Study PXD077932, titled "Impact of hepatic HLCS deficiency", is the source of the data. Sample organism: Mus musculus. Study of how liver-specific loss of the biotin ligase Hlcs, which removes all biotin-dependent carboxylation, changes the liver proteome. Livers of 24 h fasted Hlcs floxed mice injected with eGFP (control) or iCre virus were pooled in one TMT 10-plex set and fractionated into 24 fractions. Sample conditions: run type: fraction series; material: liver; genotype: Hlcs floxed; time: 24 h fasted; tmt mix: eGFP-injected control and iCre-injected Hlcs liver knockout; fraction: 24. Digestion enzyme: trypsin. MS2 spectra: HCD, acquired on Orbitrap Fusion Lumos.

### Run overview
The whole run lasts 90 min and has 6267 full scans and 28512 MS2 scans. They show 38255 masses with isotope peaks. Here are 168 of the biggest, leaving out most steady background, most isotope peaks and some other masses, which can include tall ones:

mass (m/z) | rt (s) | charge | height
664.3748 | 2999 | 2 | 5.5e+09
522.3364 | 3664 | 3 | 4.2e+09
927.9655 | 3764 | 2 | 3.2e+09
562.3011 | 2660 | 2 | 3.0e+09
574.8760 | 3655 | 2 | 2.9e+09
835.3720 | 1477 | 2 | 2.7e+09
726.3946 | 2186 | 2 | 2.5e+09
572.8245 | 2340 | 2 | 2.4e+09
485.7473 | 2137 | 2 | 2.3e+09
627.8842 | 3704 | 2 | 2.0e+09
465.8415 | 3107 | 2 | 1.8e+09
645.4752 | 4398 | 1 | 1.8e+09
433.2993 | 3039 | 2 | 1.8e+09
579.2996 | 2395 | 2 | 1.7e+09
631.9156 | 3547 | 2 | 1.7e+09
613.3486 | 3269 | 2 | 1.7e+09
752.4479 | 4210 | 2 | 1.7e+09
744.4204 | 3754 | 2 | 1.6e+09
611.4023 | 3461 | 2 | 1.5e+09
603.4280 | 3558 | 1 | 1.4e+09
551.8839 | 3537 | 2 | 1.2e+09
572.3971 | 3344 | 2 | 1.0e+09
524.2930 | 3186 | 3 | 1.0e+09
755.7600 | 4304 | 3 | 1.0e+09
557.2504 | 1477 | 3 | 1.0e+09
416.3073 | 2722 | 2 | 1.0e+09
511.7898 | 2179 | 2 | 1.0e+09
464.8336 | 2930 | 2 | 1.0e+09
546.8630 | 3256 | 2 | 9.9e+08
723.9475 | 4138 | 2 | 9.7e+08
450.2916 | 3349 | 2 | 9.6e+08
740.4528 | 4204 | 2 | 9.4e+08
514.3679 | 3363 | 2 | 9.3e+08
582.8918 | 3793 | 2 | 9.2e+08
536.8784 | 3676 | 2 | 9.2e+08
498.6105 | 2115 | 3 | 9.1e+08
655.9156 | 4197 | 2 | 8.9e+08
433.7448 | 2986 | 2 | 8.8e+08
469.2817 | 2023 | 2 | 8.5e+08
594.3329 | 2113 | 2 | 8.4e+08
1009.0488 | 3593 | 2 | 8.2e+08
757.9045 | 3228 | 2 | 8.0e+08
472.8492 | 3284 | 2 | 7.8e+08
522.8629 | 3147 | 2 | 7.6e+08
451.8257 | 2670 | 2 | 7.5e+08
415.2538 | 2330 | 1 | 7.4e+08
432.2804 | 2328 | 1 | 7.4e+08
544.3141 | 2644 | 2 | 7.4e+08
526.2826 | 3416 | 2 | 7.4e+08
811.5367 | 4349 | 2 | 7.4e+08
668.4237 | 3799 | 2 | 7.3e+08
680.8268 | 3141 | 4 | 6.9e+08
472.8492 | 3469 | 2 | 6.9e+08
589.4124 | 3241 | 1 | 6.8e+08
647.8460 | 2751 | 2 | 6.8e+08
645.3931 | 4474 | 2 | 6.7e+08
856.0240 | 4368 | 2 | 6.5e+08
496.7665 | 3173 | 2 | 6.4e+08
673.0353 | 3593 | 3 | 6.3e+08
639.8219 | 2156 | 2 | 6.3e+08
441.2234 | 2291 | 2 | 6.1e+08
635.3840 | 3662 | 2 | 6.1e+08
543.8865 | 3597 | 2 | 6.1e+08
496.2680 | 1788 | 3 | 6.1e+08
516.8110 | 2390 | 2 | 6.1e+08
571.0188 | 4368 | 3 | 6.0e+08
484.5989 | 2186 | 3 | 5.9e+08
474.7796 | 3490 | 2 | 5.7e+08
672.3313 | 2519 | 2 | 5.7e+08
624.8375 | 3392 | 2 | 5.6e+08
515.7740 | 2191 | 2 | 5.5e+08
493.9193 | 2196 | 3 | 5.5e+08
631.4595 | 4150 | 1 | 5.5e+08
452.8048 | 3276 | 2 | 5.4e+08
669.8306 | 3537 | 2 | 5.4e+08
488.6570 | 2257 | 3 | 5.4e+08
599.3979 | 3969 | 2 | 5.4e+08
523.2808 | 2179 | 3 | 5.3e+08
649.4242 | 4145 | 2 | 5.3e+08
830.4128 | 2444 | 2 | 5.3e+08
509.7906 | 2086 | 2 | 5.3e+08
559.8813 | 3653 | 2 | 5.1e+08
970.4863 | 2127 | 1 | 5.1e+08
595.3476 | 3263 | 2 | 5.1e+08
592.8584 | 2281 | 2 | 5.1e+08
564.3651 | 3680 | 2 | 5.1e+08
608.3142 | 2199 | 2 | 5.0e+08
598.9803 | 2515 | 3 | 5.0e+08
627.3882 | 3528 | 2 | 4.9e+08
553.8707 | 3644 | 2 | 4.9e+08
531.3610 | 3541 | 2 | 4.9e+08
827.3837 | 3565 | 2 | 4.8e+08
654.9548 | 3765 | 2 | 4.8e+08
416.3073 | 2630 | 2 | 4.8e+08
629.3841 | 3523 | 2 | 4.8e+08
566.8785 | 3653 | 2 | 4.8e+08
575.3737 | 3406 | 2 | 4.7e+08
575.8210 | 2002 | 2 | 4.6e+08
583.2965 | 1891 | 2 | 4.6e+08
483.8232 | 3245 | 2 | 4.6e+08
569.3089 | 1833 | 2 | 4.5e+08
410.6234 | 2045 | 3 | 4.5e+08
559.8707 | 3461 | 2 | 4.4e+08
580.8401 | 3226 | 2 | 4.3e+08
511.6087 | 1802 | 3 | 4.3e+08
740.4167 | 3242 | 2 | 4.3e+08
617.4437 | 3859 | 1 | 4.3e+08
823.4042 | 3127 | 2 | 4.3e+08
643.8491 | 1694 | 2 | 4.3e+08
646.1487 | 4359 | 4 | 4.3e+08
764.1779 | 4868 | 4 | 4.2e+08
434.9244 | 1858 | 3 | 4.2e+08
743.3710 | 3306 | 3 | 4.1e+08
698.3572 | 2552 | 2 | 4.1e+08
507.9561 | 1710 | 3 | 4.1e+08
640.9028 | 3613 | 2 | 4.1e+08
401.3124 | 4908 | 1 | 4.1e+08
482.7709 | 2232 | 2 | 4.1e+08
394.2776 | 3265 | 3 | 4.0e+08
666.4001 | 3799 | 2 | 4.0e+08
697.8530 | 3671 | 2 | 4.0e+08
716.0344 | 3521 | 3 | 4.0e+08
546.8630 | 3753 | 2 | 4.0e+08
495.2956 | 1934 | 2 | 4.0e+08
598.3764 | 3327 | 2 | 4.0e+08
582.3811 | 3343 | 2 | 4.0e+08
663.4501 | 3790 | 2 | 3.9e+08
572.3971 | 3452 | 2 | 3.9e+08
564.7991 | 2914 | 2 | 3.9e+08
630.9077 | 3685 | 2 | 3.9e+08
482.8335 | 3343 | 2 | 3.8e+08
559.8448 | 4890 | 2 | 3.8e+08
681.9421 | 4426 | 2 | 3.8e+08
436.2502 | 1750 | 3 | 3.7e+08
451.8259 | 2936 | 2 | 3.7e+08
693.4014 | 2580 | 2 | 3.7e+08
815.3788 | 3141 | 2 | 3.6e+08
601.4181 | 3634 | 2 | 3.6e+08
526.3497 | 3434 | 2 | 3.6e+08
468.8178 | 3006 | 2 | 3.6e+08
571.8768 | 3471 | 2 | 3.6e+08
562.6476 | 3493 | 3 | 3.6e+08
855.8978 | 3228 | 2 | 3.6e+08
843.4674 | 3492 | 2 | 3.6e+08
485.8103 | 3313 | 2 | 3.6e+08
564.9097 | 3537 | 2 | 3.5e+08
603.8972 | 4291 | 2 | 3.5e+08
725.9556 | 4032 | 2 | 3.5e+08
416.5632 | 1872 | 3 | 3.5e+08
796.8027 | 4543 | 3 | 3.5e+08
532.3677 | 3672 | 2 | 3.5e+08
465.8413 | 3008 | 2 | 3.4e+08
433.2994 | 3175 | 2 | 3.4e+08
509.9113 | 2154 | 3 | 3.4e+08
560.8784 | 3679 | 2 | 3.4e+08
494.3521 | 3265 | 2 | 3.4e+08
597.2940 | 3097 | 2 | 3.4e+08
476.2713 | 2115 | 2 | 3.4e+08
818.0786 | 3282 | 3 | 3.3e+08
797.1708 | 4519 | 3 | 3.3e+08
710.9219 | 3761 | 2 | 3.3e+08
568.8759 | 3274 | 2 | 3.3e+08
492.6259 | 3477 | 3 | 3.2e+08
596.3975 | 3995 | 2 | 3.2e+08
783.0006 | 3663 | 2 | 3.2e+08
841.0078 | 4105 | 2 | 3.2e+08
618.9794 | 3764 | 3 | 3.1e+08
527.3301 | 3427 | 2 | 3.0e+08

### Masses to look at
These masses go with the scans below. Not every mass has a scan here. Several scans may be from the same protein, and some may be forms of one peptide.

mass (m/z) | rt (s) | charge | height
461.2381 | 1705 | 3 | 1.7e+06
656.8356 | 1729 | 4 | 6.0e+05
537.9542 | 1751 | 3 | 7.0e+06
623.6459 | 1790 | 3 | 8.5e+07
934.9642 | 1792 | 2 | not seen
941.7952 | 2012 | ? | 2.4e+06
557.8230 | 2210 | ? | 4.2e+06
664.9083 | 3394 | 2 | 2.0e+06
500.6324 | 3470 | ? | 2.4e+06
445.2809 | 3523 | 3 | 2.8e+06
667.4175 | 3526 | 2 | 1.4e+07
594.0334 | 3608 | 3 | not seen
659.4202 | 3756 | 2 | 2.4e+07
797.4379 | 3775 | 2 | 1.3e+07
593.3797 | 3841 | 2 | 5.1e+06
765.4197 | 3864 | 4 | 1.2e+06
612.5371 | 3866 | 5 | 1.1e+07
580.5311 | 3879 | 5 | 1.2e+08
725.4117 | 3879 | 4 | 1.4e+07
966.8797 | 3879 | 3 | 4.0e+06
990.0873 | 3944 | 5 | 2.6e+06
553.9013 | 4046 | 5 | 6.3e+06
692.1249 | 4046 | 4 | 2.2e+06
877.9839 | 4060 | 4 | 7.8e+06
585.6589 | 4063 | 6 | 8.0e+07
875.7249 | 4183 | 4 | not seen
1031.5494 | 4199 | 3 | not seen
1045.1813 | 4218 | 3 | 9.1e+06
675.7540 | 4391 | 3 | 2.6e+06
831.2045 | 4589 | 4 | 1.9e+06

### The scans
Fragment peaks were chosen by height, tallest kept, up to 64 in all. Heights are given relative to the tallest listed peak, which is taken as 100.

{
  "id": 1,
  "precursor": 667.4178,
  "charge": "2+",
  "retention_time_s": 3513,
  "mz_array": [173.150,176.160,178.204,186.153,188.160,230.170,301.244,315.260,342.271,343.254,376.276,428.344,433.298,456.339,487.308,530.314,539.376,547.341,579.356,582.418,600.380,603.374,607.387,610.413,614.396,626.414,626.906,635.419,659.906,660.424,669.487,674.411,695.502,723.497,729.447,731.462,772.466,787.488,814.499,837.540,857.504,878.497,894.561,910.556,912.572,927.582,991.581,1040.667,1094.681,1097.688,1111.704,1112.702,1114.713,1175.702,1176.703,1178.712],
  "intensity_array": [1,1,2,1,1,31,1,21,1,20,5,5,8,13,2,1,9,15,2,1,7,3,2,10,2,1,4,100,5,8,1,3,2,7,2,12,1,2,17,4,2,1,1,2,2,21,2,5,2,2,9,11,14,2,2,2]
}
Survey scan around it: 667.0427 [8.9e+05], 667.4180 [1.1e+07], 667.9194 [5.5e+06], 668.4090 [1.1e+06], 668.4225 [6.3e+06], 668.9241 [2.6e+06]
Marked peaks:
* 635.419 = precursor-CH4SO^2
* 230.170 = whole tag
* 927.582 = y7-CH4SO
* 315.260 = a1
* 343.254 = b1
* 814.499 = y6-CH4SO
* 547.341 = y3
* 456.339 = b2
* 731.462 = y5
* 610.413 = b4-CH4SO
* 539.376 = b3-CH4SO
* 433.298 = y2
* 660.424 = y4
* 723.497 = b5-CH4SO
* 428.344 = a2
* 376.276 = y1
* 837.540 = b6-CH4SO
* 603.374 = b3
* 674.411 = b4
* 991.581 = y7
* 787.488 = b5
* 530.314 = y3-NH3
* 894.561 = b7-CH4SO
* 878.497 = y6
Putative peptide: [TMT6plex]-ILM[Oxidation]AINGK[TMT6plex], probability 0.99
From: Membrane-associated progesterone receptor component 1 (Pgrmc1, O55022)

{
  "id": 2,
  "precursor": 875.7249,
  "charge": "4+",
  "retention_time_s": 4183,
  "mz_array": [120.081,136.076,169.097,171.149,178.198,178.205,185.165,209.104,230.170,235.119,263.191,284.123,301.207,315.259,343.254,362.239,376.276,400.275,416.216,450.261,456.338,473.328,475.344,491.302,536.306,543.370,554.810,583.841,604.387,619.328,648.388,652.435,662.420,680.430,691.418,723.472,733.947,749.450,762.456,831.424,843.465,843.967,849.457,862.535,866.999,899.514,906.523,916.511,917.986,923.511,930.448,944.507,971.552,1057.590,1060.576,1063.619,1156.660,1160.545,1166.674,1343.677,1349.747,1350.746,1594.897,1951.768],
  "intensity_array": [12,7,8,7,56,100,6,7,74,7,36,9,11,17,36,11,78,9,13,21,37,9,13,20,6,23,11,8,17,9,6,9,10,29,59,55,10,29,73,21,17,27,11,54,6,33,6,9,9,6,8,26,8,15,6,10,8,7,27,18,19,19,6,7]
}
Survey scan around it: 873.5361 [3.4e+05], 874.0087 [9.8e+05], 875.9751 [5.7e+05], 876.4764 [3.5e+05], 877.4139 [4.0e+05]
Marked peaks:
* 376.276 = y1
* 230.170 = whole tag
* 762.456 = y5
* 691.418 = y4
* 456.338 = b2
* 343.254 = b1
* 899.514 = y6
* 680.430 = b4
* 1166.674 = y9
* 944.507 = b6
* 543.370 = b3
* 450.261 = y6^2
* 831.424 = b5
* 491.302 = y2
* 604.387 = y3
* 315.259 = a1
* 1057.590 = b7
* 416.216 = b5^2
* 120.081 = imm(F)
* 849.457 = y14^2
* 662.420 = b4-H2O
* 652.435 = a4
* 917.986 = y15^2
* 284.123 = int PAD
* 916.511 = a6
* 169.097 = int PA
* 583.841 = y9^2
* 1156.660 = b8
* 209.104 = int HA
* 235.119 = int HP
Putative peptide: [TMT6plex]-LLSHC[Trioxidation]LLVTLASHHPADFTPAVHASLDK[TMT6plex], probability 0.90
From: Hemoglobin subunit alpha (Hba, P01942) (or a close relative)

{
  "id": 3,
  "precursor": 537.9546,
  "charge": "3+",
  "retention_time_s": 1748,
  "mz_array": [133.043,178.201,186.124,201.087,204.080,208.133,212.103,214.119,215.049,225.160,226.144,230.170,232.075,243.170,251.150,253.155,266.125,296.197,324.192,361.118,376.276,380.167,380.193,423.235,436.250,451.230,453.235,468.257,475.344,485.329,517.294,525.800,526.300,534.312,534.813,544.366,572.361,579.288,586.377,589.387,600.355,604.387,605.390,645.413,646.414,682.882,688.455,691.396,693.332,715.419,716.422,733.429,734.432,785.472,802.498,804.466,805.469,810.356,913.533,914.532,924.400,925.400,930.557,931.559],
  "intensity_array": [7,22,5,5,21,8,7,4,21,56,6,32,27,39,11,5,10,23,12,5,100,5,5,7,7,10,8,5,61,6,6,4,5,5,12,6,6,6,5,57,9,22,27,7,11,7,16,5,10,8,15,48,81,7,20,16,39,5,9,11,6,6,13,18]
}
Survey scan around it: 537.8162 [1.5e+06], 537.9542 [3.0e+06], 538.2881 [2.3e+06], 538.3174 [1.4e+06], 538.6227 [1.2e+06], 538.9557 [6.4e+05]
Marked peaks:
* 376.276 = y1
* 475.344 = y2
* 589.387 = y3
* 230.170 = whole tag
* 232.075 = b2
* 204.080 = a2
* 802.498 = y5
* 688.455 = y4
* 930.557 = y6
* 451.230 = int AELH
* 913.533 = y6-NH3
* 133.043 = imm(C(cam))
* 785.472 = y5-NH3
* 925.400 = b8 13C
* 572.361 = y3-NH3
* 924.400 = b8
* 380.193 = int ELH
* 810.356 = b7
* 361.118 = int C[Carbamidomethyl]AE
* 534.312 = y7^2
* 380.167 = int HQN
* 525.800 = y7-NH3^2
Putative peptide: AC[Carbamidomethyl]AELHQNVNVK[TMT6plex], probability 0.99
From: Vacuolar protein sorting-associated protein 35 (Vps35, Q9EQH3)

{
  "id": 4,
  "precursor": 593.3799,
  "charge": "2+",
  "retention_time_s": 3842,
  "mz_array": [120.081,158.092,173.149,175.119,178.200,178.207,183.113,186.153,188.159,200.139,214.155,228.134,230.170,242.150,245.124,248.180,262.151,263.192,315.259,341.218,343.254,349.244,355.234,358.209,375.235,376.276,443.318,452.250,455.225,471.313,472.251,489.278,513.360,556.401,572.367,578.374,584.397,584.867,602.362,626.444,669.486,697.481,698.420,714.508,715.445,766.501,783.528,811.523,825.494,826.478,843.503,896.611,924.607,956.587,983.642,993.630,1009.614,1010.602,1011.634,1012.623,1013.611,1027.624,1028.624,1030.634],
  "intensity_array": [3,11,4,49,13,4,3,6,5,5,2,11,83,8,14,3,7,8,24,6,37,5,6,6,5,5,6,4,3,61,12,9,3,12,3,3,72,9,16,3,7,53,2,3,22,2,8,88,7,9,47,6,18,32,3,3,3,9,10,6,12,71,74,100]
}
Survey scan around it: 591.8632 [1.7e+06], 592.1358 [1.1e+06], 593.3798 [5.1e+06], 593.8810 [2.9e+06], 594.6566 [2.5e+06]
Marked peaks:
* 811.523 = b5
* 230.170 = whole tag
* 584.397 = b3
* 471.313 = b2
* 697.481 = b4
* 175.119 = y1
* 843.503 = y7
* 343.254 = b1
* 315.259 = a1
* 715.445 = y6
* 924.607 = b6
* 602.362 = y5
* 245.124 = y2-NH3
* 556.401 = a3
* 472.251 = y4-NH3
* 158.092 = y1-NH3
* 228.134 = int LN
* 1011.634 = b7
* 489.278 = y4
* 584.867 = precursor-NH3^2
* 826.478 = y7-NH3
* 242.150 = int QL
* 783.528 = a5
* 262.151 = y2
* 825.494 = y7-H2O
* 669.486 = a4
* 355.234 = int QLL
* 896.611 = a6
* 443.318 = a2
* 341.218 = int LLN
* 358.209 = y3-NH3
* 375.235 = y3
* 200.139 = int LN-CO
* 983.642 = a7
* 993.630 = b7-H2O
* 214.155 = int QL-CO
* 698.420 = y6-NH3
Putative peptide: [TMT6plex]-LQLLNLSR, probability 0.99
From: Carboxypeptidase N subunit 2 (Cpn2, Q9DBB9)

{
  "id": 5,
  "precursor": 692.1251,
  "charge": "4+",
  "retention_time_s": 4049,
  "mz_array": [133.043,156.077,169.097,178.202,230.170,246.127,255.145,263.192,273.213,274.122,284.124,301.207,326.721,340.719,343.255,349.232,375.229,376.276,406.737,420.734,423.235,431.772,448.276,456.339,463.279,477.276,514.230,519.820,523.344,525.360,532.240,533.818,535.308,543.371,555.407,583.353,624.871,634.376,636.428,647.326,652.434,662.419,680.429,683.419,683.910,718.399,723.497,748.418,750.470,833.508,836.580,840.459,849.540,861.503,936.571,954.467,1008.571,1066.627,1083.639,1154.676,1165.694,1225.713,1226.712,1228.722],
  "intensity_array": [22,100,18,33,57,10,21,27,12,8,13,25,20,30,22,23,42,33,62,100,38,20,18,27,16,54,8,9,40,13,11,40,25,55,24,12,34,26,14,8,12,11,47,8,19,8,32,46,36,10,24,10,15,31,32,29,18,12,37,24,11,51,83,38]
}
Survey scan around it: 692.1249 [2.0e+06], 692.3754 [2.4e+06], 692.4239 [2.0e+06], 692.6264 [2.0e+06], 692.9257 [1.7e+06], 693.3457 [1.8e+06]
Against scan 2, this peptide measures about 734.40 Da lighter. The peaks in common include that scan's b1, b2, b3 and b4.
Marked peaks:
* 156.077 = y1
* 420.734 = b5^2
* 230.170 = whole tag
* 543.371 = b3
* 477.276 = b6^2
* 680.429 = b4
* 533.818 = b7^2
* 423.235 = y4
* 624.871 = b9-H2O^2
* 340.719 = b4^2
* 954.467 = y9
* 456.339 = b2
* 343.255 = b1
* 133.043 = imm(C(cam))
* 255.145 = y2
* 525.360 = b3-H2O
* 284.124 = int PAD
* 1066.627 = b7
* 652.434 = a4
* 583.353 = b8^2
* 1165.694 = b8
* 532.240 = int PADFT
* 662.419 = b4-H2O
* 840.459 = b5
Putative peptide: [TMT6plex]-LLSHC[Carbamidomethyl]LLVTLASHHPADFTPAVH, probability 0.99
From: Hemoglobin subunit alpha (Hba, P01942) (or a close relative)

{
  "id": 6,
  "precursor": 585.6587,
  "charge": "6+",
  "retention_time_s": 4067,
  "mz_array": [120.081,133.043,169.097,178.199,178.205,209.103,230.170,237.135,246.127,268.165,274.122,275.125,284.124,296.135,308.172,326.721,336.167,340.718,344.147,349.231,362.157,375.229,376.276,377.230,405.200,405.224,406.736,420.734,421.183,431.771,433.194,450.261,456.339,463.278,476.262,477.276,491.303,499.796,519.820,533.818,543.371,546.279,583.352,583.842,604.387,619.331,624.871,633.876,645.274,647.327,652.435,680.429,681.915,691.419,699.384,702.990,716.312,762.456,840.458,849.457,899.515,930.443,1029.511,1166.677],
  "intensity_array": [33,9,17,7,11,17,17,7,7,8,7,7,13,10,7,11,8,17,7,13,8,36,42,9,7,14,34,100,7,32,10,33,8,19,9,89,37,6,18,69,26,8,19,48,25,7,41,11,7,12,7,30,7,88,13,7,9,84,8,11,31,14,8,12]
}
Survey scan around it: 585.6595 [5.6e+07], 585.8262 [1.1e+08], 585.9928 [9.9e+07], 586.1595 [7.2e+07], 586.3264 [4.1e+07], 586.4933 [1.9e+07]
Against scan 2, this peptide measures about 9.04 Da heavier. The peaks in common include scan 2's y3, y4, y5, y6, y6^2, y9, y9^2 and y14^2. Moved by the same mass, divided by the ion's charge: that scan's b5 to 840.458, b5^2 to 420.734.
Marked peaks:
* 420.734 = b5^2
* 477.276 = b6^2
* 691.419 = y4
* 762.456 = y5
* 533.818 = b7^2
* 583.842 = y9^2
* 376.276 = y1
* 624.871 = b9-H2O^2
* 491.303 = y2
* 450.261 = y6^2
* 120.081 = imm(F)
* 899.515 = y6
* 680.429 = b4
* 543.371 = b3
* 604.387 = y3
* 583.352 = b8^2
* 340.718 = b4^2
* 169.097 = int PA
* 209.103 = int HA
* 230.170 = whole tag
* 405.224 = int PAVH
* 699.384 = y11-NH3^2
* 284.124 = int PAD
* 1166.677 = y9
* 633.876 = b9^2
* 849.457 = y14^2
* 296.135 = int ASH
* 433.194 = int ASHH
* 476.262 = int PAVHA
* 133.043 = imm(C(cam))
* 840.458 = b5
* 268.165 = int PAV
* 362.157 = int SHH
* 456.339 = b2
* 308.172 = int AVH
* 421.183 = int HPAD
* 275.125 = int HH
* 344.147 = int SHH-H2O
* 652.435 = a4
* 246.127 = int C[Carbamidomethyl]L-CO
* 237.135 = int VH
* 274.122 = int C[Carbamidomethyl]L
* 499.796 = y7^2
Putative peptide: [TMT6plex]-LLSHC[Carbamidomethyl]LLVTLASHHPADFTPAVHASLDK[TMT6plex], probability 0.99
From: Hemoglobin subunit alpha (Hba, P01942) (or a close relative)

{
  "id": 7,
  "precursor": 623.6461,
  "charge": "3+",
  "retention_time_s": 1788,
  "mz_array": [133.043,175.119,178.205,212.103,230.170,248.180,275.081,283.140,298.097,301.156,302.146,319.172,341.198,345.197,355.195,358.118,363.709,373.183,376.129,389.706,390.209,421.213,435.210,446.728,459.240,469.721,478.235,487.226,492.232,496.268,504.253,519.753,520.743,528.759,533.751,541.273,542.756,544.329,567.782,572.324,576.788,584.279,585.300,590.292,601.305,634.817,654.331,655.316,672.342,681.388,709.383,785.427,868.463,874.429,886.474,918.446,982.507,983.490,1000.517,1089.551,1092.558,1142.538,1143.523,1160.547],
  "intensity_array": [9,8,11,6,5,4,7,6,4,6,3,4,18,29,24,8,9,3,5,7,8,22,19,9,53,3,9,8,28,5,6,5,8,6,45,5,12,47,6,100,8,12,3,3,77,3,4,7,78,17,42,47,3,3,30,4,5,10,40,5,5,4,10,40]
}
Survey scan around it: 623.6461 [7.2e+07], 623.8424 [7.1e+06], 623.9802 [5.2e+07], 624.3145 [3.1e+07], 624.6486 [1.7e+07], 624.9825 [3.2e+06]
Marked peaks:
* 572.324 = b3
* 672.342 = y7
* 601.305 = y6
* 459.240 = b2
* 785.427 = y8
* 544.329 = a3
* 533.751 = b7-H2O^2
* 709.383 = b4
* 1000.517 = y10
* 1160.547 = y11
* 886.474 = y9
* 345.197 = b1
* 492.232 = b6^2
* 355.195 = b4^2
* 435.210 = b5^2
* 681.388 = a4
* 542.756 = b7^2
* 584.279 = y6-NH3
* 1143.523 = y11-NH3
* 983.490 = y10-NH3
* 133.043 = imm(C(cam))
* 358.118 = int C[Carbamidomethyl]NT-H2O
* 390.209 = y4
* 175.119 = y1
* 487.226 = y5-NH3
* 655.316 = y7-NH3
* 275.081 = int C[Carbamidomethyl]N
* 504.253 = y5
* 283.140 = int APN
* 301.156 = y6^2
* 212.103 = int PN
* 230.170 = whole tag
* 982.507 = y10-H2O
* 376.129 = int C[Carbamidomethyl]NT
* 298.097 = int HC[Carbamidomethyl]
* 319.172 = y3
* 1142.538 = y11-H2O
* 654.331 = y7-H2O
* 590.292 = b8-H2O^2
* 634.817 = b9^2
* 373.183 = y4-NH3
* 302.146 = y3-NH3
* 868.463 = y9-H2O
Putative peptide: [TMT6plex]-N[Deamidated]NIHC[Carbamidomethyl]NTIAPNAGSR, probability 0.98
From: Peroxisomal multifunctional enzyme type 2 (Hsd17b4, P51660)

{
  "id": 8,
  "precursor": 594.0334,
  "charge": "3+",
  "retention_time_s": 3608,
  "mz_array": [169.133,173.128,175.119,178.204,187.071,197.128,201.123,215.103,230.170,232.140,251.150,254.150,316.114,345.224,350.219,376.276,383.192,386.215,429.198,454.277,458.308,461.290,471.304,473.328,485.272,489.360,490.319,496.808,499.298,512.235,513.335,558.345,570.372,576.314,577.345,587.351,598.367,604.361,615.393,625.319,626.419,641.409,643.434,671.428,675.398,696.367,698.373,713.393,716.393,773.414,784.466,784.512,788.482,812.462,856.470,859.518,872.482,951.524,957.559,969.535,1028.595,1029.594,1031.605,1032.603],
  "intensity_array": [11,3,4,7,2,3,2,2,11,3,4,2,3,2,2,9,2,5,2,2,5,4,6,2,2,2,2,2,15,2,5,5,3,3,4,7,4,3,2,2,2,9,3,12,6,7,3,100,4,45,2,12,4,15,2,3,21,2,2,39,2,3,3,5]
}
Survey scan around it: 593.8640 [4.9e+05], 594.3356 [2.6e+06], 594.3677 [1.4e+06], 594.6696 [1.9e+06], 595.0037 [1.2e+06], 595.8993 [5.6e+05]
Marked peaks:
* 784.512 = b6
* 671.428 = b5
* 230.170 = whole tag
* 376.276 = y1
* 675.398 = y4
* 558.345 = b4
* 788.482 = y5
* 461.290 = b7^2
* 859.518 = y6
* 643.434 = a5
* 604.361 = y3
* 473.328 = a3
* 496.808 = b8^2
* 490.319 = y2
Putative peptide: [TMT6plex]-GTIGLIHAIANNK[TMT6plex], probability 0.90
From: Ubiquitin carboxyl-terminal hydrolase isozyme L3 (Uchl3, Q9JKB1) (or a close relative)

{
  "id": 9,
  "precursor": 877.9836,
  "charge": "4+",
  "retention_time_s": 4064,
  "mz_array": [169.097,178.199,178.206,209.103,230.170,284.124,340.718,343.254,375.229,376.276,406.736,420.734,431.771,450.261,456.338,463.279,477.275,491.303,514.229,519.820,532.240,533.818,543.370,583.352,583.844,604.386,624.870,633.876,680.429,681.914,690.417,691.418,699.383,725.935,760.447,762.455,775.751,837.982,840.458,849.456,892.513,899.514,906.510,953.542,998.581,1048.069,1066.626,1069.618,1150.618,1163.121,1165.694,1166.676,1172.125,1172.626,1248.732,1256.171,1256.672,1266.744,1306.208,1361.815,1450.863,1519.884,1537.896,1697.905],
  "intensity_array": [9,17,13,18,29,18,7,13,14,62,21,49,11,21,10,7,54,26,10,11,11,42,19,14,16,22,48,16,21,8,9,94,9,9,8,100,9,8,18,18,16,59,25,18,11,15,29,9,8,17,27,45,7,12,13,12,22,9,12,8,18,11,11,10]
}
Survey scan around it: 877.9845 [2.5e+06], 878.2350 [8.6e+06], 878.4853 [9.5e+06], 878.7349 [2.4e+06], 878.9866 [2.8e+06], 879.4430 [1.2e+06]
Same neutral mass as scan 6, at another charge and at about the same time. Shared peaks include scan 6's y3, y4, y5, y6, y6^2, y9, y9^2 and y14^2.
Marked peaks:
* 762.455 = y5
* 691.418 = y4
* 376.276 = y1
* 899.514 = y6
* 477.275 = b6^2
* 420.734 = b5^2
* 624.870 = b9-H2O^2
* 1166.676 = y9
* 533.818 = b7^2
* 1066.626 = b7
* 230.170 = whole tag
* 1165.694 = b8
* 491.303 = y2
* 906.510 = b14^2
* 1256.672 = b21^2 13C
* 604.386 = y3
* 450.261 = y6^2
* 680.429 = b4
* 543.370 = b3
* 840.458 = b5
* 209.103 = int HA
* 1450.863 = b11
* 284.124 = int PAD
* 953.542 = b6
* 849.456 = y14^2
* 1163.121 = b19-H2O^2
* 633.876 = b9^2
* 583.844 = y9^2
* 1048.069 = b17^2
* 583.352 = b8^2
* 1248.732 = b9-H2O
* 343.254 = b1
* 1256.171 = b21^2
* 1172.626 = b19^2 13C
* 998.581 = y7
* 1519.884 = b12-H2O
* 1537.896 = b12
* 532.240 = int PADFT
* 1697.905 = y14
* 456.338 = b2
* 1069.618 = y8
* 725.935 = b11^2
* 169.097 = int PA
* 1266.744 = b9
* 699.383 = y11-NH3^2
* 690.417 = b10^2
* 1361.815 = b10-H2O
* 837.982 = b13^2
* 760.447 = b12-H2O^2
* 340.718 = b4^2
* 1172.125 = b19^2
Putative peptide: [TMT6plex]-LLSHC[Carbamidomethyl]LLVTLASHHPADFTPAVHASLDK[TMT6plex], probability 0.99
From: Hemoglobin subunit alpha (Hba, P01942) (or a close relative)

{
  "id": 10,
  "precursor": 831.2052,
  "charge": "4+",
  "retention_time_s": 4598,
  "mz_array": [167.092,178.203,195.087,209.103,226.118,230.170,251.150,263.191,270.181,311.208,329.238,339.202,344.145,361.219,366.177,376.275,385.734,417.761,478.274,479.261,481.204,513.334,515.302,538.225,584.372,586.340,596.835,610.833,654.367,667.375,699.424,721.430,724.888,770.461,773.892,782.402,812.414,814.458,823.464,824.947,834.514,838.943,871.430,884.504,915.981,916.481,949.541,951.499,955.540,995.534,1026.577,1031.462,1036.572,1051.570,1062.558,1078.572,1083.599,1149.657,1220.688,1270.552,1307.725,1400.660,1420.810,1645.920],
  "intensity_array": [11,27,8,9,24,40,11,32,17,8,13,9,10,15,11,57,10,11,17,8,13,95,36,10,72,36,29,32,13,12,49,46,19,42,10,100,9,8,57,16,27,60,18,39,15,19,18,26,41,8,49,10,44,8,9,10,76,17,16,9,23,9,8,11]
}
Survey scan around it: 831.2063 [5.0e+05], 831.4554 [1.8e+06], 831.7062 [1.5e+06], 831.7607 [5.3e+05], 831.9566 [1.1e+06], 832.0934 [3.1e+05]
Marked peaks:
* 782.402 = b14^2
* 513.334 = y2
* 1083.599 = b10
* 584.372 = y3
* 838.943 = b15^2
* 823.464 = y14^2
* 376.275 = y1
* 699.424 = b5
* 1026.577 = b9
* 721.430 = y4
* 1036.572 = y7
* 770.461 = b6
* 955.540 = b8
* 230.170 = whole tag
* 884.504 = b7
* 586.340 = b4
* 515.302 = b3
* 610.833 = b11^2
* 834.514 = y5
* 951.499 = b18^2
* 226.118 = int PGA
* 1307.725 = y10
* 724.888 = b13^2
* 916.481 = b17^2 13C
* 949.541 = y6
* 1149.657 = y8
* 1220.688 = y9
* 915.981 = b17^2
* 361.219 = y4^2
* 329.238 = b1
* 481.204 = int HLDD
* 654.367 = y10^2
* 667.375 = b12^2
* 417.761 = y5^2
* 251.150 = int HL
* 167.092 = int GH-CO
* 1645.920 = y14
* 366.177 = int HLD
* 1078.572 = b21-NH3^2
* 773.892 = b14-NH3^2
* 344.145 = int LDD
* 339.202 = int LPGA
* 209.103 = int HA
* 195.087 = int GH
* 1420.810 = y11
* 814.458 = y14-H2O^2
Putative peptide: [TMT6plex]-VADALANAAGHLDDLPGALSALSDLHAHK[TMT6plex], probability 0.99
From: a variant or close relative of Hemoglobin subunit alpha (Hba, P01942)

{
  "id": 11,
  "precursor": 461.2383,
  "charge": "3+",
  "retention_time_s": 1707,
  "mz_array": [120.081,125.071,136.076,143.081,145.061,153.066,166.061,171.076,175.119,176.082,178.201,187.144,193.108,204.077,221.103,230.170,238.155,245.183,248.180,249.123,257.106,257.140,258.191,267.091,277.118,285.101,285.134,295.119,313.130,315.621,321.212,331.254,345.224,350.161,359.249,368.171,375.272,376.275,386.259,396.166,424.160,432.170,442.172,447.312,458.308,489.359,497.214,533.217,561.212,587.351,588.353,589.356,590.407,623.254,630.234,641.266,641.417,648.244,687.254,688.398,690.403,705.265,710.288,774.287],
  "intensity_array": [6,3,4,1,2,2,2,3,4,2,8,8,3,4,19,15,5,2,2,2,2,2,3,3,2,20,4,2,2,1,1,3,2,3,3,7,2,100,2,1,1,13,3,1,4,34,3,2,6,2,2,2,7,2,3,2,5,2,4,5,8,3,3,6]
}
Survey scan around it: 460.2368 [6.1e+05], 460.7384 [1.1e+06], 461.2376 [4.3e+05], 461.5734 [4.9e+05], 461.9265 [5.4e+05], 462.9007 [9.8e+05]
Marked peaks:
* 376.275 = y1
* 489.359 = y2
* 285.101 = b2
* 221.103 = b2-CH4SO
* 230.170 = whole tag
* 432.170 = b3
* 590.407 = y3
* 368.171 = b3-CH4SO
* 561.212 = b4
* 774.287 = b7-H2O
* 120.081 = imm(F)
* 687.254 = b6-H2O
* 285.134 = int HF
* 359.249 = y1-NH3
* 497.214 = b4-CH4SO
* 705.265 = b6
* 630.234 = b5-H2O
* 267.091 = b2-H2O
* 257.106 = a2
* 257.140 = int HF-CO
* 249.123 = int FE-CO
* 648.244 = b5
* 145.061 = int SG
* 245.183 = y2^2
* 277.118 = int FE
* 533.217 = a4
* 641.266 = b6-CH4SO
* 315.621 = b5-H2O^2
Putative peptide: M[Oxidation]HFESGSTLK[TMT6plex], probability 0.95
From: Ubiquitin carboxyl-terminal hydrolase isozyme L3 (Uchl3, Q9JKB1)

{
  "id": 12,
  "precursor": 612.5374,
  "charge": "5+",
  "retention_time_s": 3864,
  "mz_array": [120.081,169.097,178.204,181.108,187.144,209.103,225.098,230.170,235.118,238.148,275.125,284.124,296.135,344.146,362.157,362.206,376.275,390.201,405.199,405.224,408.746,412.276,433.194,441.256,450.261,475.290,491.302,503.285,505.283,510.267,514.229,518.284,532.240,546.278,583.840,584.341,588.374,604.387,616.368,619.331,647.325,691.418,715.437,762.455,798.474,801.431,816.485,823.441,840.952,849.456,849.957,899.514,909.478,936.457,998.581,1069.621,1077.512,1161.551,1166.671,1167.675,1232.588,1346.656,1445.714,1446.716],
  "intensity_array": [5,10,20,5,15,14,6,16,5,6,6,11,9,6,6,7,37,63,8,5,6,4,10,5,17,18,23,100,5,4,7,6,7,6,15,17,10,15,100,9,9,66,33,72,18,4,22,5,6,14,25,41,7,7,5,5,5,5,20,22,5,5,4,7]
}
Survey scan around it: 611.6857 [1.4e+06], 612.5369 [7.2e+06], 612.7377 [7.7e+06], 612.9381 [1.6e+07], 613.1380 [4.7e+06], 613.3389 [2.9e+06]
Relative to scan 9, the neutral mass is about 450.25 Da lighter. The peaks in common include that scan's y5, y6, y6^2, y7, y8, y9, y9^2 and y14^2. Moved by the same mass: that scan's b5 to 390.201 (b1 here), b6 to 503.285 (b2 here), b7 to 616.368 (b3 here), b8 to 715.437 (b4 here), b9 to 816.485 (b5 here).
Marked peaks:
* 616.368 = b3
* 503.285 = b2
* 762.455 = y5
* 691.418 = y4
* 390.201 = b1
* 899.514 = y6
* 376.275 = y1
* 715.437 = b4
* 849.957 = y14^2 13C
* 491.302 = y2
* 816.485 = b5
* 1167.675 = y9 13C
* 1166.671 = y9
* 798.474 = b5-H2O
* 475.290 = a2
* 450.261 = y6^2
* 584.341 = y9^2 13C
* 230.170 = whole tag
* 604.387 = y3
* 583.840 = y9^2
* 209.103 = int HA
* 849.456 = y14^2
* 284.124 = int PAD
* 169.097 = int PA
* 433.194 = int ASHH
* 588.374 = a3
* 296.135 = int ASH
* 362.206 = a1
* 532.240 = int PADFT
* 909.478 = y15-NH3^2
* 225.098 = int SH
* 362.157 = int SHH
* 275.125 = int HH
* 344.146 = int SHH-H2O
* 235.118 = int HP
* 120.081 = imm(F)
* 1069.621 = y8
* 998.581 = y7
* 441.256 = y6-H2O^2
* 181.108 = int HA-CO
* 405.224 = int PAVH
Putative peptide: [TMT6plex]-C[Carbamidomethyl]LLVTLASHHPADFTPAVHASLDK[TMT6plex], probability 0.99
From: Hemoglobin subunit alpha (Hba, P01942) (or a close relative)

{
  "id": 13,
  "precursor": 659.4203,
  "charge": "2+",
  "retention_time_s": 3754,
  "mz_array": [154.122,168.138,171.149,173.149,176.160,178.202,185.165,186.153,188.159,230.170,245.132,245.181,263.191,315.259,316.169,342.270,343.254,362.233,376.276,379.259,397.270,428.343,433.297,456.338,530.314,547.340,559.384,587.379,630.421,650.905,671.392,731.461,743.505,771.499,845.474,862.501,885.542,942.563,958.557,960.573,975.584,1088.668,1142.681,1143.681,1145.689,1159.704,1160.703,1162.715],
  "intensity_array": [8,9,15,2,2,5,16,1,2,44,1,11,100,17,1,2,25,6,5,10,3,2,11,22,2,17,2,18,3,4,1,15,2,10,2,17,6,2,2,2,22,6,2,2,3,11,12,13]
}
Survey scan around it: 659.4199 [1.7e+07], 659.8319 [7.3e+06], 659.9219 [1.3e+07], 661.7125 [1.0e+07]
Relative to scan 1, the neutral mass is about 16.00 Da lighter. Shared peaks include scan 1's b1, b2, y1, y2, y3 and y5. Shifted by that mass: that scan's b3 to 587.379, b5 to 771.499, y6 to 862.501, y7 to 975.584.
Marked peaks:
* 230.170 = whole tag
* 343.254 = b1
* 456.338 = b2
* 975.584 = y7
* 587.379 = b3
* 315.259 = a1
* 547.340 = y3
* 862.501 = y6
* 731.461 = y5
* 433.297 = y2
* 771.499 = b5
* 885.542 = b6
* 376.276 = y1
* 650.905 = precursor-NH3^2
* 743.505 = a5
* 428.343 = a2
* 559.384 = a3
* 530.314 = y3-NH3
* 958.557 = y7-NH3
* 942.563 = b7
* 845.474 = y6-NH3
* 245.132 = int LM
* 316.169 = int LMA
Putative peptide: [TMT6plex]-ILMAINGK[TMT6plex], probability 0.99
From: Membrane-associated progesterone receptor component 1 (Pgrmc1, O55022)

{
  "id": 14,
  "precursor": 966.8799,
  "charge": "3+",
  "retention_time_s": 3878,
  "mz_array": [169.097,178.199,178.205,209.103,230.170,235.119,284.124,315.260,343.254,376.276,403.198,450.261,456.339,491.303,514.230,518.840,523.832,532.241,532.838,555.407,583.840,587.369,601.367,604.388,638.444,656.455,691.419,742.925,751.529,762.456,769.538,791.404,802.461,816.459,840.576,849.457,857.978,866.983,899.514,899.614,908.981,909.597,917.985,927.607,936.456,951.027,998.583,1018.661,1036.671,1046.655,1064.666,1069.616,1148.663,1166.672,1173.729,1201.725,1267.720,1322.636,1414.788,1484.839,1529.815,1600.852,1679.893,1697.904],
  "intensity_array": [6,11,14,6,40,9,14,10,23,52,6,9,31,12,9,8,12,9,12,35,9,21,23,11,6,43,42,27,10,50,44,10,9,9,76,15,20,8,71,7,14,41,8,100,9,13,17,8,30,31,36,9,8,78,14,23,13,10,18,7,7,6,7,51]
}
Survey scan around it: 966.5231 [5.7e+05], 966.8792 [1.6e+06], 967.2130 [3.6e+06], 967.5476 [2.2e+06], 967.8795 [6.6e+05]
Relative to scan 12, this peptide measures about 160.03 Da lighter. Recurring here: that scan's y5, y6, y6^2, y7, y8, y9, y9^2 and y14^2. Moved by the same mass: scan 12's b2 to 343.254 (b1 here), b3 to 456.339 (b2 here), b4 to 555.407 (b3 here), b5 to 656.455 (b4 here).
Marked peaks:
* 927.607 = b7
* 1166.672 = y9
* 840.576 = b6
* 899.514 = y6
* 376.276 = y1
* 1697.904 = y14
* 762.456 = y5
* 769.538 = b5
* 656.455 = b4
* 691.419 = y4
* 909.597 = b7-H2O
* 230.170 = whole tag
* 1064.666 = b8
* 555.407 = b3
* 1046.655 = b8-H2O
* 456.339 = b2
* 1036.671 = a8
* 742.925 = b12^2
* 343.254 = b1
* 1201.725 = b9
* 601.367 = b9^2
* 857.978 = b14-H2O^2
* 1414.788 = y11
* 998.583 = y7
* 849.457 = y14^2
* 284.124 = int PAD
* 1173.729 = a9
* 908.981 = y15-H2O^2
* 1267.720 = y10
* 951.027 = b16^2
* 491.303 = y2
* 532.838 = b8^2
* 523.832 = b8-H2O^2
* 604.388 = y3
* 751.529 = b5-H2O
* 315.260 = a1
* 1069.616 = y8
* 816.459 = b13^2
* 532.241 = int PADFT
* 235.119 = int HP
* 450.261 = y6^2
* 583.840 = y9^2
* 917.985 = y15^2
* 1148.663 = y9-H2O
* 866.983 = b14^2
* 1529.815 = y12
* 899.614 = a7
* 1484.839 = b12
* 1679.893 = y14-H2O
* 209.103 = int HA
* 638.444 = b4-H2O
* 1600.852 = y13
* 169.097 = int PA
Putative peptide: [TMT6plex]-LLVTLASHHPADFTPAVHASLDK[TMT6plex], probability 0.99
From: Hemoglobin subunit alpha (Hba, P01942) (or a close relative)

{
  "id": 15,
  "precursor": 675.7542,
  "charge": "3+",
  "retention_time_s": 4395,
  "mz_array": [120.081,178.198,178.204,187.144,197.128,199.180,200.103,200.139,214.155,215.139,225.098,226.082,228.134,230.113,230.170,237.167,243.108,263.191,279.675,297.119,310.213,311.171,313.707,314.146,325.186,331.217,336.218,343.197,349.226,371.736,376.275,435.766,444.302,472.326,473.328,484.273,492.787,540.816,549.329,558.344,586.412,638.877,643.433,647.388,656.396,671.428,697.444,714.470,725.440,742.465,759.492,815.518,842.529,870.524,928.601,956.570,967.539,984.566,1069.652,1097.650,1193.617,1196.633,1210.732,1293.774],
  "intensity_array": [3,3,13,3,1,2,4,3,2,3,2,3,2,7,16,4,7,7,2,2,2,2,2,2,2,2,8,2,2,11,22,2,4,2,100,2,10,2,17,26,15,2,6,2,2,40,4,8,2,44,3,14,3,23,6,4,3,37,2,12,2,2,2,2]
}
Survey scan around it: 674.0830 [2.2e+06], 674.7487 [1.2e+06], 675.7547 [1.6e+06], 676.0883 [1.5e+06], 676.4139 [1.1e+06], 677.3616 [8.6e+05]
Marked peaks:
* 473.328 = y2
* 742.465 = b5
* 671.428 = b4
* 984.566 = b7
* 558.344 = b3
* 870.524 = b6
* 376.275 = y1
* 230.170 = whole tag
* 586.412 = y3
* 815.518 = y5
* 1097.650 = b8
* 714.470 = y4
* 230.113 = int TQ
* 243.108 = int QN
* 928.601 = y6
* 643.433 = a4
* 697.444 = y4-NH3
* 237.167 = y2^2
* 200.103 = int AQ
* 444.302 = b2
* 956.570 = a7
* 967.539 = b7-NH3
* 200.139 = int LN-CO
* 842.529 = a6
* 215.139 = int LT
* 187.144 = int LT-CO
* 343.197 = int LTQ
* 1210.732 = b9
* 325.186 = int LTQ-H2O
* 331.217 = b1
* 1069.652 = a8
* 1293.774 = b10-H2O
* 314.146 = int AQN
* 228.134 = int LN
* 349.226 = y4-NH3^2
* 725.440 = b5-NH3
* 197.128 = int LT-H2O
Putative peptide: [TMT6plex]-TLNLAQNLLTQLPK[TMT6plex], probability 0.99
From: Carboxypeptidase N subunit 2 (Cpn2, Q9DBB9)

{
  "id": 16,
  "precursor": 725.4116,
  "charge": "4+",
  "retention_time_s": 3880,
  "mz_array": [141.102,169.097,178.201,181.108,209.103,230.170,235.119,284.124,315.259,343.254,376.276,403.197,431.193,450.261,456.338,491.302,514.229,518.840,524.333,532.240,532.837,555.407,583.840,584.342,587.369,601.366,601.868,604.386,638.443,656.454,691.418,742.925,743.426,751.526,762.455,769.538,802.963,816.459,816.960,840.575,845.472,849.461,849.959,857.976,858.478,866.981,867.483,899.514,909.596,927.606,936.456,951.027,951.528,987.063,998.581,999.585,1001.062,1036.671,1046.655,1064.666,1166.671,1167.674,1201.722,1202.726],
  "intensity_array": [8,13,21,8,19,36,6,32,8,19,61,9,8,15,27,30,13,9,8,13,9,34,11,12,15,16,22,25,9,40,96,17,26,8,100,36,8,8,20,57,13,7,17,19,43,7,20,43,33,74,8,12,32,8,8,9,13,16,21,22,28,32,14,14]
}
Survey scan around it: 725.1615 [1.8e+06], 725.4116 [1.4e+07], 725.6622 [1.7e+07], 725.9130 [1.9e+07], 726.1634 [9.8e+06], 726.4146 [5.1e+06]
Same neutral mass as scan 14, at another charge and at about the same time. Shared peaks include scan 14's y4, y5, y6, y6^2, y7, y9, y9^2 and y14^2.
Marked peaks:
* 762.455 = y5
* 691.418 = y4
* 927.606 = b7
* 376.276 = y1
* 840.575 = b6
* 899.514 = y6
* 656.454 = b4
* 230.170 = whole tag
* 769.538 = b5
* 555.407 = b3
* 909.596 = b7-H2O
* 1167.674 = y9 13C
* 284.124 = int PAD
* 491.302 = y2
* 1166.671 = y9
* 456.338 = b2
* 743.426 = b12^2 13C
* 604.386 = y3
* 1064.666 = b8
* 601.868 = b9^2 13C
* 1046.655 = b8-H2O
* 209.103 = int HA
* 343.254 = b1
* 857.976 = b14-H2O^2
* 742.925 = b12^2
* 601.366 = b9^2
* 1036.671 = a8
* 450.261 = y6^2
* 1202.726 = b9 13C
* 1201.722 = b9
* 169.097 = int PA
* 532.240 = int PADFT
* 584.342 = y9^2 13C
* 951.027 = b16^2
* 583.840 = y9^2
* 638.443 = b4-H2O
* 999.585 = y7 13C
* 532.837 = b8^2
* 141.102 = int PA-CO
* 431.193 = int PADF
* 751.526 = b5-H2O
* 998.581 = y7
* 181.108 = int HA-CO
* 315.259 = a1
* 816.459 = b13^2
* 849.461 = y14^2
* 866.981 = b14^2
* 235.119 = int HP
Putative peptide: [TMT6plex]-LLVTLASHHPADFTPAVHASLDK[TMT6plex], probability 0.99
From: Hemoglobin subunit alpha (Hba, P01942) (or a close relative)

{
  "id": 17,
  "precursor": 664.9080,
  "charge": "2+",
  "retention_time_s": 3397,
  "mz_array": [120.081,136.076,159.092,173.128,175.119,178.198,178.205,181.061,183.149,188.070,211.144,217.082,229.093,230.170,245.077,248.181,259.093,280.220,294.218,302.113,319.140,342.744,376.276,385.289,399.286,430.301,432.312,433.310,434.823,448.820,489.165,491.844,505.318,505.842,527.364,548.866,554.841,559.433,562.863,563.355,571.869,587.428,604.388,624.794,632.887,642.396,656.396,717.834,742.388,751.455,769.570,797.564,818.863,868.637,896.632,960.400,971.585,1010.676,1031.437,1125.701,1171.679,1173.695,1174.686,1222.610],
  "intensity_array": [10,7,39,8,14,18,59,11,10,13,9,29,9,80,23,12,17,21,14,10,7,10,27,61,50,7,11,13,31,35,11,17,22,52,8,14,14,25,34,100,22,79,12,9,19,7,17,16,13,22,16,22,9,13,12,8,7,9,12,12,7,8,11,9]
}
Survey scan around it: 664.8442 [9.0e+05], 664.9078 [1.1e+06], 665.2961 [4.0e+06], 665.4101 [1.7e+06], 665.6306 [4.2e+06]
Marked peaks: none made
Putative peptide: unassigned

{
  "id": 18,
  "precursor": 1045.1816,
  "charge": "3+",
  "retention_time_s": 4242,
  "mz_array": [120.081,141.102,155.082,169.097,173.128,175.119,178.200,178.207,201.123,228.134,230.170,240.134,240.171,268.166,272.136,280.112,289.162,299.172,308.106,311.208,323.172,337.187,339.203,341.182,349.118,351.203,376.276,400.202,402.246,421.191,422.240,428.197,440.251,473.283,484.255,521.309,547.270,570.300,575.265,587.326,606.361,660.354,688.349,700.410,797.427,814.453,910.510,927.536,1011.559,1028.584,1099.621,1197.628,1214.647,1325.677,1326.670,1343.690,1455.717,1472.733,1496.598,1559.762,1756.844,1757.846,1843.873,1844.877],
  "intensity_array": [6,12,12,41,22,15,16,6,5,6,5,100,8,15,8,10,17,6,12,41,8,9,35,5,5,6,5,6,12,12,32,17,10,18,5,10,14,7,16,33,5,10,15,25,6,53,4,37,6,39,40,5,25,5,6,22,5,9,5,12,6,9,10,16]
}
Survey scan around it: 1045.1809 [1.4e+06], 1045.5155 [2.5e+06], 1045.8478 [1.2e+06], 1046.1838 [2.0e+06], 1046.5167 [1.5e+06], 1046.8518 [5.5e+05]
Marked peaks: none made
Putative peptide: unknown

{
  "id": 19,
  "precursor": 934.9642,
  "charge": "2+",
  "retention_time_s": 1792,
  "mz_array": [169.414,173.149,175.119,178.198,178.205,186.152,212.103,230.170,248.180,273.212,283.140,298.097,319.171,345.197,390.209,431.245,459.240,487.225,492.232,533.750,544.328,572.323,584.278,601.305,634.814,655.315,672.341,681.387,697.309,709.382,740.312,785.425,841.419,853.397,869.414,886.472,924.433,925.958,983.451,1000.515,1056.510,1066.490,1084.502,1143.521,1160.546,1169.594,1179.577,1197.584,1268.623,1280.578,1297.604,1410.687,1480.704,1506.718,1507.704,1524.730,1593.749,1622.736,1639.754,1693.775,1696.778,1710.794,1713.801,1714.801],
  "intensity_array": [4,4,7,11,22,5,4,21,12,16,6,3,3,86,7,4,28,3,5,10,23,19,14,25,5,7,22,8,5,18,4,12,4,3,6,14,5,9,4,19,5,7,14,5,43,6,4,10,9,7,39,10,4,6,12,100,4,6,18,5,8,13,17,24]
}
The same neutral mass as scan 7, in a different charge state and at about the same time. Shared peaks include scan 7's y3, y4, y6, y7, y8, y9, y10 and y11.
Marked peaks:
* 1524.730 = y14
* 345.197 = b1
* 1160.546 = y11
* 1297.604 = y12
* 459.240 = b2
* 601.305 = y6
* 544.328 = a3
* 672.341 = y7
* 230.170 = whole tag
* 572.323 = b3
* 1000.515 = y10
* 709.382 = b4
* 584.278 = y6-NH3
* 1084.502 = b7
* 886.472 = y9
* 785.425 = y8
* 1507.704 = y14-NH3
* 1197.584 = b8
* 533.750 = b7-H2O^2
* 1410.687 = y13
* 925.958 = precursor-H2O^2
* 1268.623 = b9
* 681.387 = a4
* 390.209 = y4
* 655.315 = y7-NH3
* 175.119 = y1
* 1280.578 = y12-NH3
* 1066.490 = b7-H2O
* 869.414 = b5
* 1169.594 = a8
* 1506.718 = y14-H2O
* 283.140 = int APN
* 1056.510 = a7
* 1143.521 = y11-NH3
* 634.814 = b9^2
* 983.451 = b6
* 212.103 = int PN
* 431.245 = a2
* 841.419 = a5
* 1179.577 = b8-H2O
* 487.225 = y5-NH3
* 298.097 = int HC[Carbamidomethyl]
* 319.171 = y3
Putative peptide: [TMT6plex]-N[Deamidated]NIHC[Carbamidomethyl]NTIAPNAGSR, probability 0.99
From: Peroxisomal multifunctional enzyme type 2 (Hsd17b4, P51660)

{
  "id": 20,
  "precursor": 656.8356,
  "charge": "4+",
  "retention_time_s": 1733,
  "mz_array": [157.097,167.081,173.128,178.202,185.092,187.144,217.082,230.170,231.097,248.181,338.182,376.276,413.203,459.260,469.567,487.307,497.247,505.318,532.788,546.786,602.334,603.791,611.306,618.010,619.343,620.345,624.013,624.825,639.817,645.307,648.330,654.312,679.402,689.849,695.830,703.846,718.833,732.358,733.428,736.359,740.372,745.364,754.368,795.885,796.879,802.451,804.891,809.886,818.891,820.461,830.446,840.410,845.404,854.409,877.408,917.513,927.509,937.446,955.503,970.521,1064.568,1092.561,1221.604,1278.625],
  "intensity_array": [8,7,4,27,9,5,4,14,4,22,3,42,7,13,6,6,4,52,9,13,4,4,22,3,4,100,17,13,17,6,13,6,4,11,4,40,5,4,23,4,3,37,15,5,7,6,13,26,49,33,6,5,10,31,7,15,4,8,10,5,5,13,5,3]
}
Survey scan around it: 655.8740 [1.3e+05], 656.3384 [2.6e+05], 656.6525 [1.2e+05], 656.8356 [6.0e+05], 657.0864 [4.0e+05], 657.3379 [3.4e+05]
Marked peaks:
* 620.345 = y3
* 505.318 = y2
* 818.891 = b13^2
* 376.276 = y1
* 703.846 = b11^2
* 745.364 = b12-H2O^2
* 820.461 = y5
* 854.409 = b14^2
* 809.886 = b13-H2O^2
* 733.428 = y4
* 611.306 = b9^2
* 639.817 = b10^2
* 917.513 = y6
* 754.368 = b12^2
* 230.170 = whole tag
* 459.260 = y6^2
* 546.786 = b8^2
* 1092.561 = b8
* 845.404 = b14-H2O^2
* 955.503 = b7
* 185.092 = int PS
* 937.446 = b16-H2O^2
* 157.097 = int PS-CO
* 413.203 = int PSID
* 167.081 = int PS-H2O
* 487.307 = y2-H2O
* 469.567 = b11^3
* 802.451 = y5-H2O
* 1221.604 = b9
* 1064.568 = a8
* 602.334 = y3-H2O
* 732.358 = y18^3
* 927.509 = a7
* 231.097 = int ET
* 1278.625 = b10
Putative peptide: [TMT6plex]-VTHETSAHEGQTEAPSIDEK[TMT6plex], probability 0.99
From: Ubiquitin carboxyl-terminal hydrolase isozyme L3 (Uchl3, Q9JKB1) (or a close relative)

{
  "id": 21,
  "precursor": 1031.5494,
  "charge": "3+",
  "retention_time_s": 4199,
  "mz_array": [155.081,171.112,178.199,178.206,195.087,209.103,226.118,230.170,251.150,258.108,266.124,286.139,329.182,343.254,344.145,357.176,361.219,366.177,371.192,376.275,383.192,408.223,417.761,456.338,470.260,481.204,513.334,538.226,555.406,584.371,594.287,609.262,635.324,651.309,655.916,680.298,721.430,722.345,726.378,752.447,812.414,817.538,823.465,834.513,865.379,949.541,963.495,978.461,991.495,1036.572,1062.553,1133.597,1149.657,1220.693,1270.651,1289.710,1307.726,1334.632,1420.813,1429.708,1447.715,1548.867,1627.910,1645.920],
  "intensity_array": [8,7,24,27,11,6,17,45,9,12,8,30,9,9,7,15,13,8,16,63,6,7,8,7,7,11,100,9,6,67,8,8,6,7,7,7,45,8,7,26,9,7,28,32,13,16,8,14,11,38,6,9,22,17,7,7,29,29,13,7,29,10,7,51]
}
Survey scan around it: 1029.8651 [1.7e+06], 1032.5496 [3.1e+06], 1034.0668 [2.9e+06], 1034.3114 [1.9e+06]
Against scan 10, the neutral mass is about 229.17 Da lighter. Shared peaks include that scan's y6, y7, y8, y9, y10, y11, y14 and y14^2. Moved by the same mass: scan 10's b3 to 286.139, b4 to 357.176, b5 to 470.260, b8 to 726.378.
Marked peaks:
* 513.334 = y2
* 584.371 = y3
* 376.275 = y1
* 1645.920 = y14
* 230.170 = whole tag
* 721.430 = y4
* 1036.572 = y7
* 834.513 = y5
* 286.139 = b3
* 1307.726 = y10
* 1334.632 = b14
* 1447.715 = b15
* 823.465 = y14^2
* 1149.657 = y8
* 1220.693 = y9
* 226.118 = int PGA
* 949.541 = y6
* 371.192 = int ADAL
* 357.176 = b4
* 361.219 = y4^2
* 1420.813 = y11
* 258.108 = int ADA
* 195.087 = int GH
* 991.495 = b11
* 481.204 = int HLDD
* 1548.867 = y13
* 251.150 = int HL
* 329.182 = a4
* 417.761 = y5^2
* 155.081 = int PG
* 963.495 = b21-H2O^2
* 266.124 = int AGH
* 366.177 = int HLD
* 726.378 = b8
* 1627.910 = y14-H2O
* 344.145 = int LDD
* 1429.708 = b15-H2O
* 1289.710 = y10-H2O
* 470.260 = b5
* 171.112 = b2
* 209.103 = int HA
* 383.192 = int DLPG
Putative peptide: VADALANAAGHLDDLPGALSALSDLHAHK[TMT6plex], probability 0.99
From: a variant or close relative of Hemoglobin subunit alpha (Hba, P01942)

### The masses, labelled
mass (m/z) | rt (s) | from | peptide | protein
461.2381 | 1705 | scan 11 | M[Oxidation]HFESGSTLK[TMT6plex] | Uchl3
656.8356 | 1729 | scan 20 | [TMT6plex]-VTHETSAHEGQTEAPSIDEK[TMT6plex] | Uchl3 (or a close relative)
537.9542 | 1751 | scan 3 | AC[Carbamidomethyl]AELHQNVNVK[TMT6plex] | Vps35
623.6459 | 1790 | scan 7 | [TMT6plex]-N[Deamidated]NIHC[Carbamidomethyl]NTIAPNAGSR | Hsd17b4
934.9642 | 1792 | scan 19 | [TMT6plex]-N[Deamidated]NIHC[Carbamidomethyl]NTIAPNAGSR | Hsd17b4
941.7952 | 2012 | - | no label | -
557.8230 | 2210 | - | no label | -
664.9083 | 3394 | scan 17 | no label | -
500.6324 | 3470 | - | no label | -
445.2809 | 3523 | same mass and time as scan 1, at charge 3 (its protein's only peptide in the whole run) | [TMT6plex]-ILM[Oxidation]AINGK[TMT6plex] | Pgrmc1 (rests on one peptide)
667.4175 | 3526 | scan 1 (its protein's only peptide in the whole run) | [TMT6plex]-ILM[Oxidation]AINGK[TMT6plex] | Pgrmc1 (rests on one peptide)
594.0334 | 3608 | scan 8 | [TMT6plex]-GTIGLIHAIANNK[TMT6plex] | Uchl3 (or a close relative)
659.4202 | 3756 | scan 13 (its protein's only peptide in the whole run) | [TMT6plex]-ILMAINGK[TMT6plex] | Pgrmc1 (rests on one peptide)
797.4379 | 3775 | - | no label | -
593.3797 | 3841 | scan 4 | [TMT6plex]-LQLLNLSR | Cpn2
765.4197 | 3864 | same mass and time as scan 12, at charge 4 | [TMT6plex]-C[Carbamidomethyl]LLVTLASHHPADFTPAVHASLDK[TMT6plex] | Hba (or a close relative)
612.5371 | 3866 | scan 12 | [TMT6plex]-C[Carbamidomethyl]LLVTLASHHPADFTPAVHASLDK[TMT6plex] | Hba (or a close relative)
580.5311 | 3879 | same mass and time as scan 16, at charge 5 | [TMT6plex]-LLVTLASHHPADFTPAVHASLDK[TMT6plex] | Hba (or a close relative)
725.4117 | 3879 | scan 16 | [TMT6plex]-LLVTLASHHPADFTPAVHASLDK[TMT6plex] | Hba (or a close relative)
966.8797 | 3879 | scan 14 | [TMT6plex]-LLVTLASHHPADFTPAVHASLDK[TMT6plex] | Hba (or a close relative)
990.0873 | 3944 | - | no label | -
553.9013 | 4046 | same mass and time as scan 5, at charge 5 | [TMT6plex]-LLSHC[Carbamidomethyl]LLVTLASHHPADFTPAVH | Hba (or a close relative)
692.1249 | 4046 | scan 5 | [TMT6plex]-LLSHC[Carbamidomethyl]LLVTLASHHPADFTPAVH | Hba (or a close relative)
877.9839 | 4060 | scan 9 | [TMT6plex]-LLSHC[Carbamidomethyl]LLVTLASHHPADFTPAVHASLDK[TMT6plex] | Hba (or a close relative)
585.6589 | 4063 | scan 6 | [TMT6plex]-LLSHC[Carbamidomethyl]LLVTLASHHPADFTPAVHASLDK[TMT6plex] | Hba (or a close relative)
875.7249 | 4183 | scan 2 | [TMT6plex]-LLSHC[Trioxidation]LLVTLASHHPADFTPAVHASLDK[TMT6plex] | Hba (or a close relative)
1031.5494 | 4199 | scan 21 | VADALANAAGHLDDLPGALSALSDLHAHK[TMT6plex] | a variant or close relative of Hba
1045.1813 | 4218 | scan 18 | no label | -
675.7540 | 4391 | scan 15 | [TMT6plex]-TLNLAQNLLTQLPK[TMT6plex] | Cpn2
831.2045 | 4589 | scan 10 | [TMT6plex]-VADALANAAGHLDDLPGALSALSDLHAHK[TMT6plex] | a variant or close relative of Hba

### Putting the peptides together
- Scans 2, 5, 6, 9, 10, 12, 14, 16 and 21: 5 peptides of Hemoglobin subunit alpha (Hba, P01942) or of its close relatives.
- Scans 4 and 15: 2 peptides of Carboxypeptidase N subunit 2 (Cpn2, Q9DBB9). These scans cover residues 173-186 and 363-370 of its 547 residues.
- Scans 8, 11 and 20: 3 peptides of Ubiquitin carboxyl-terminal hydrolase isozyme L3 (Uchl3, Q9JKB1). These scans cover residues 96-108, 111-120 and 146-165 of its 230 residues. 2 of the peptides could also come from a close relative.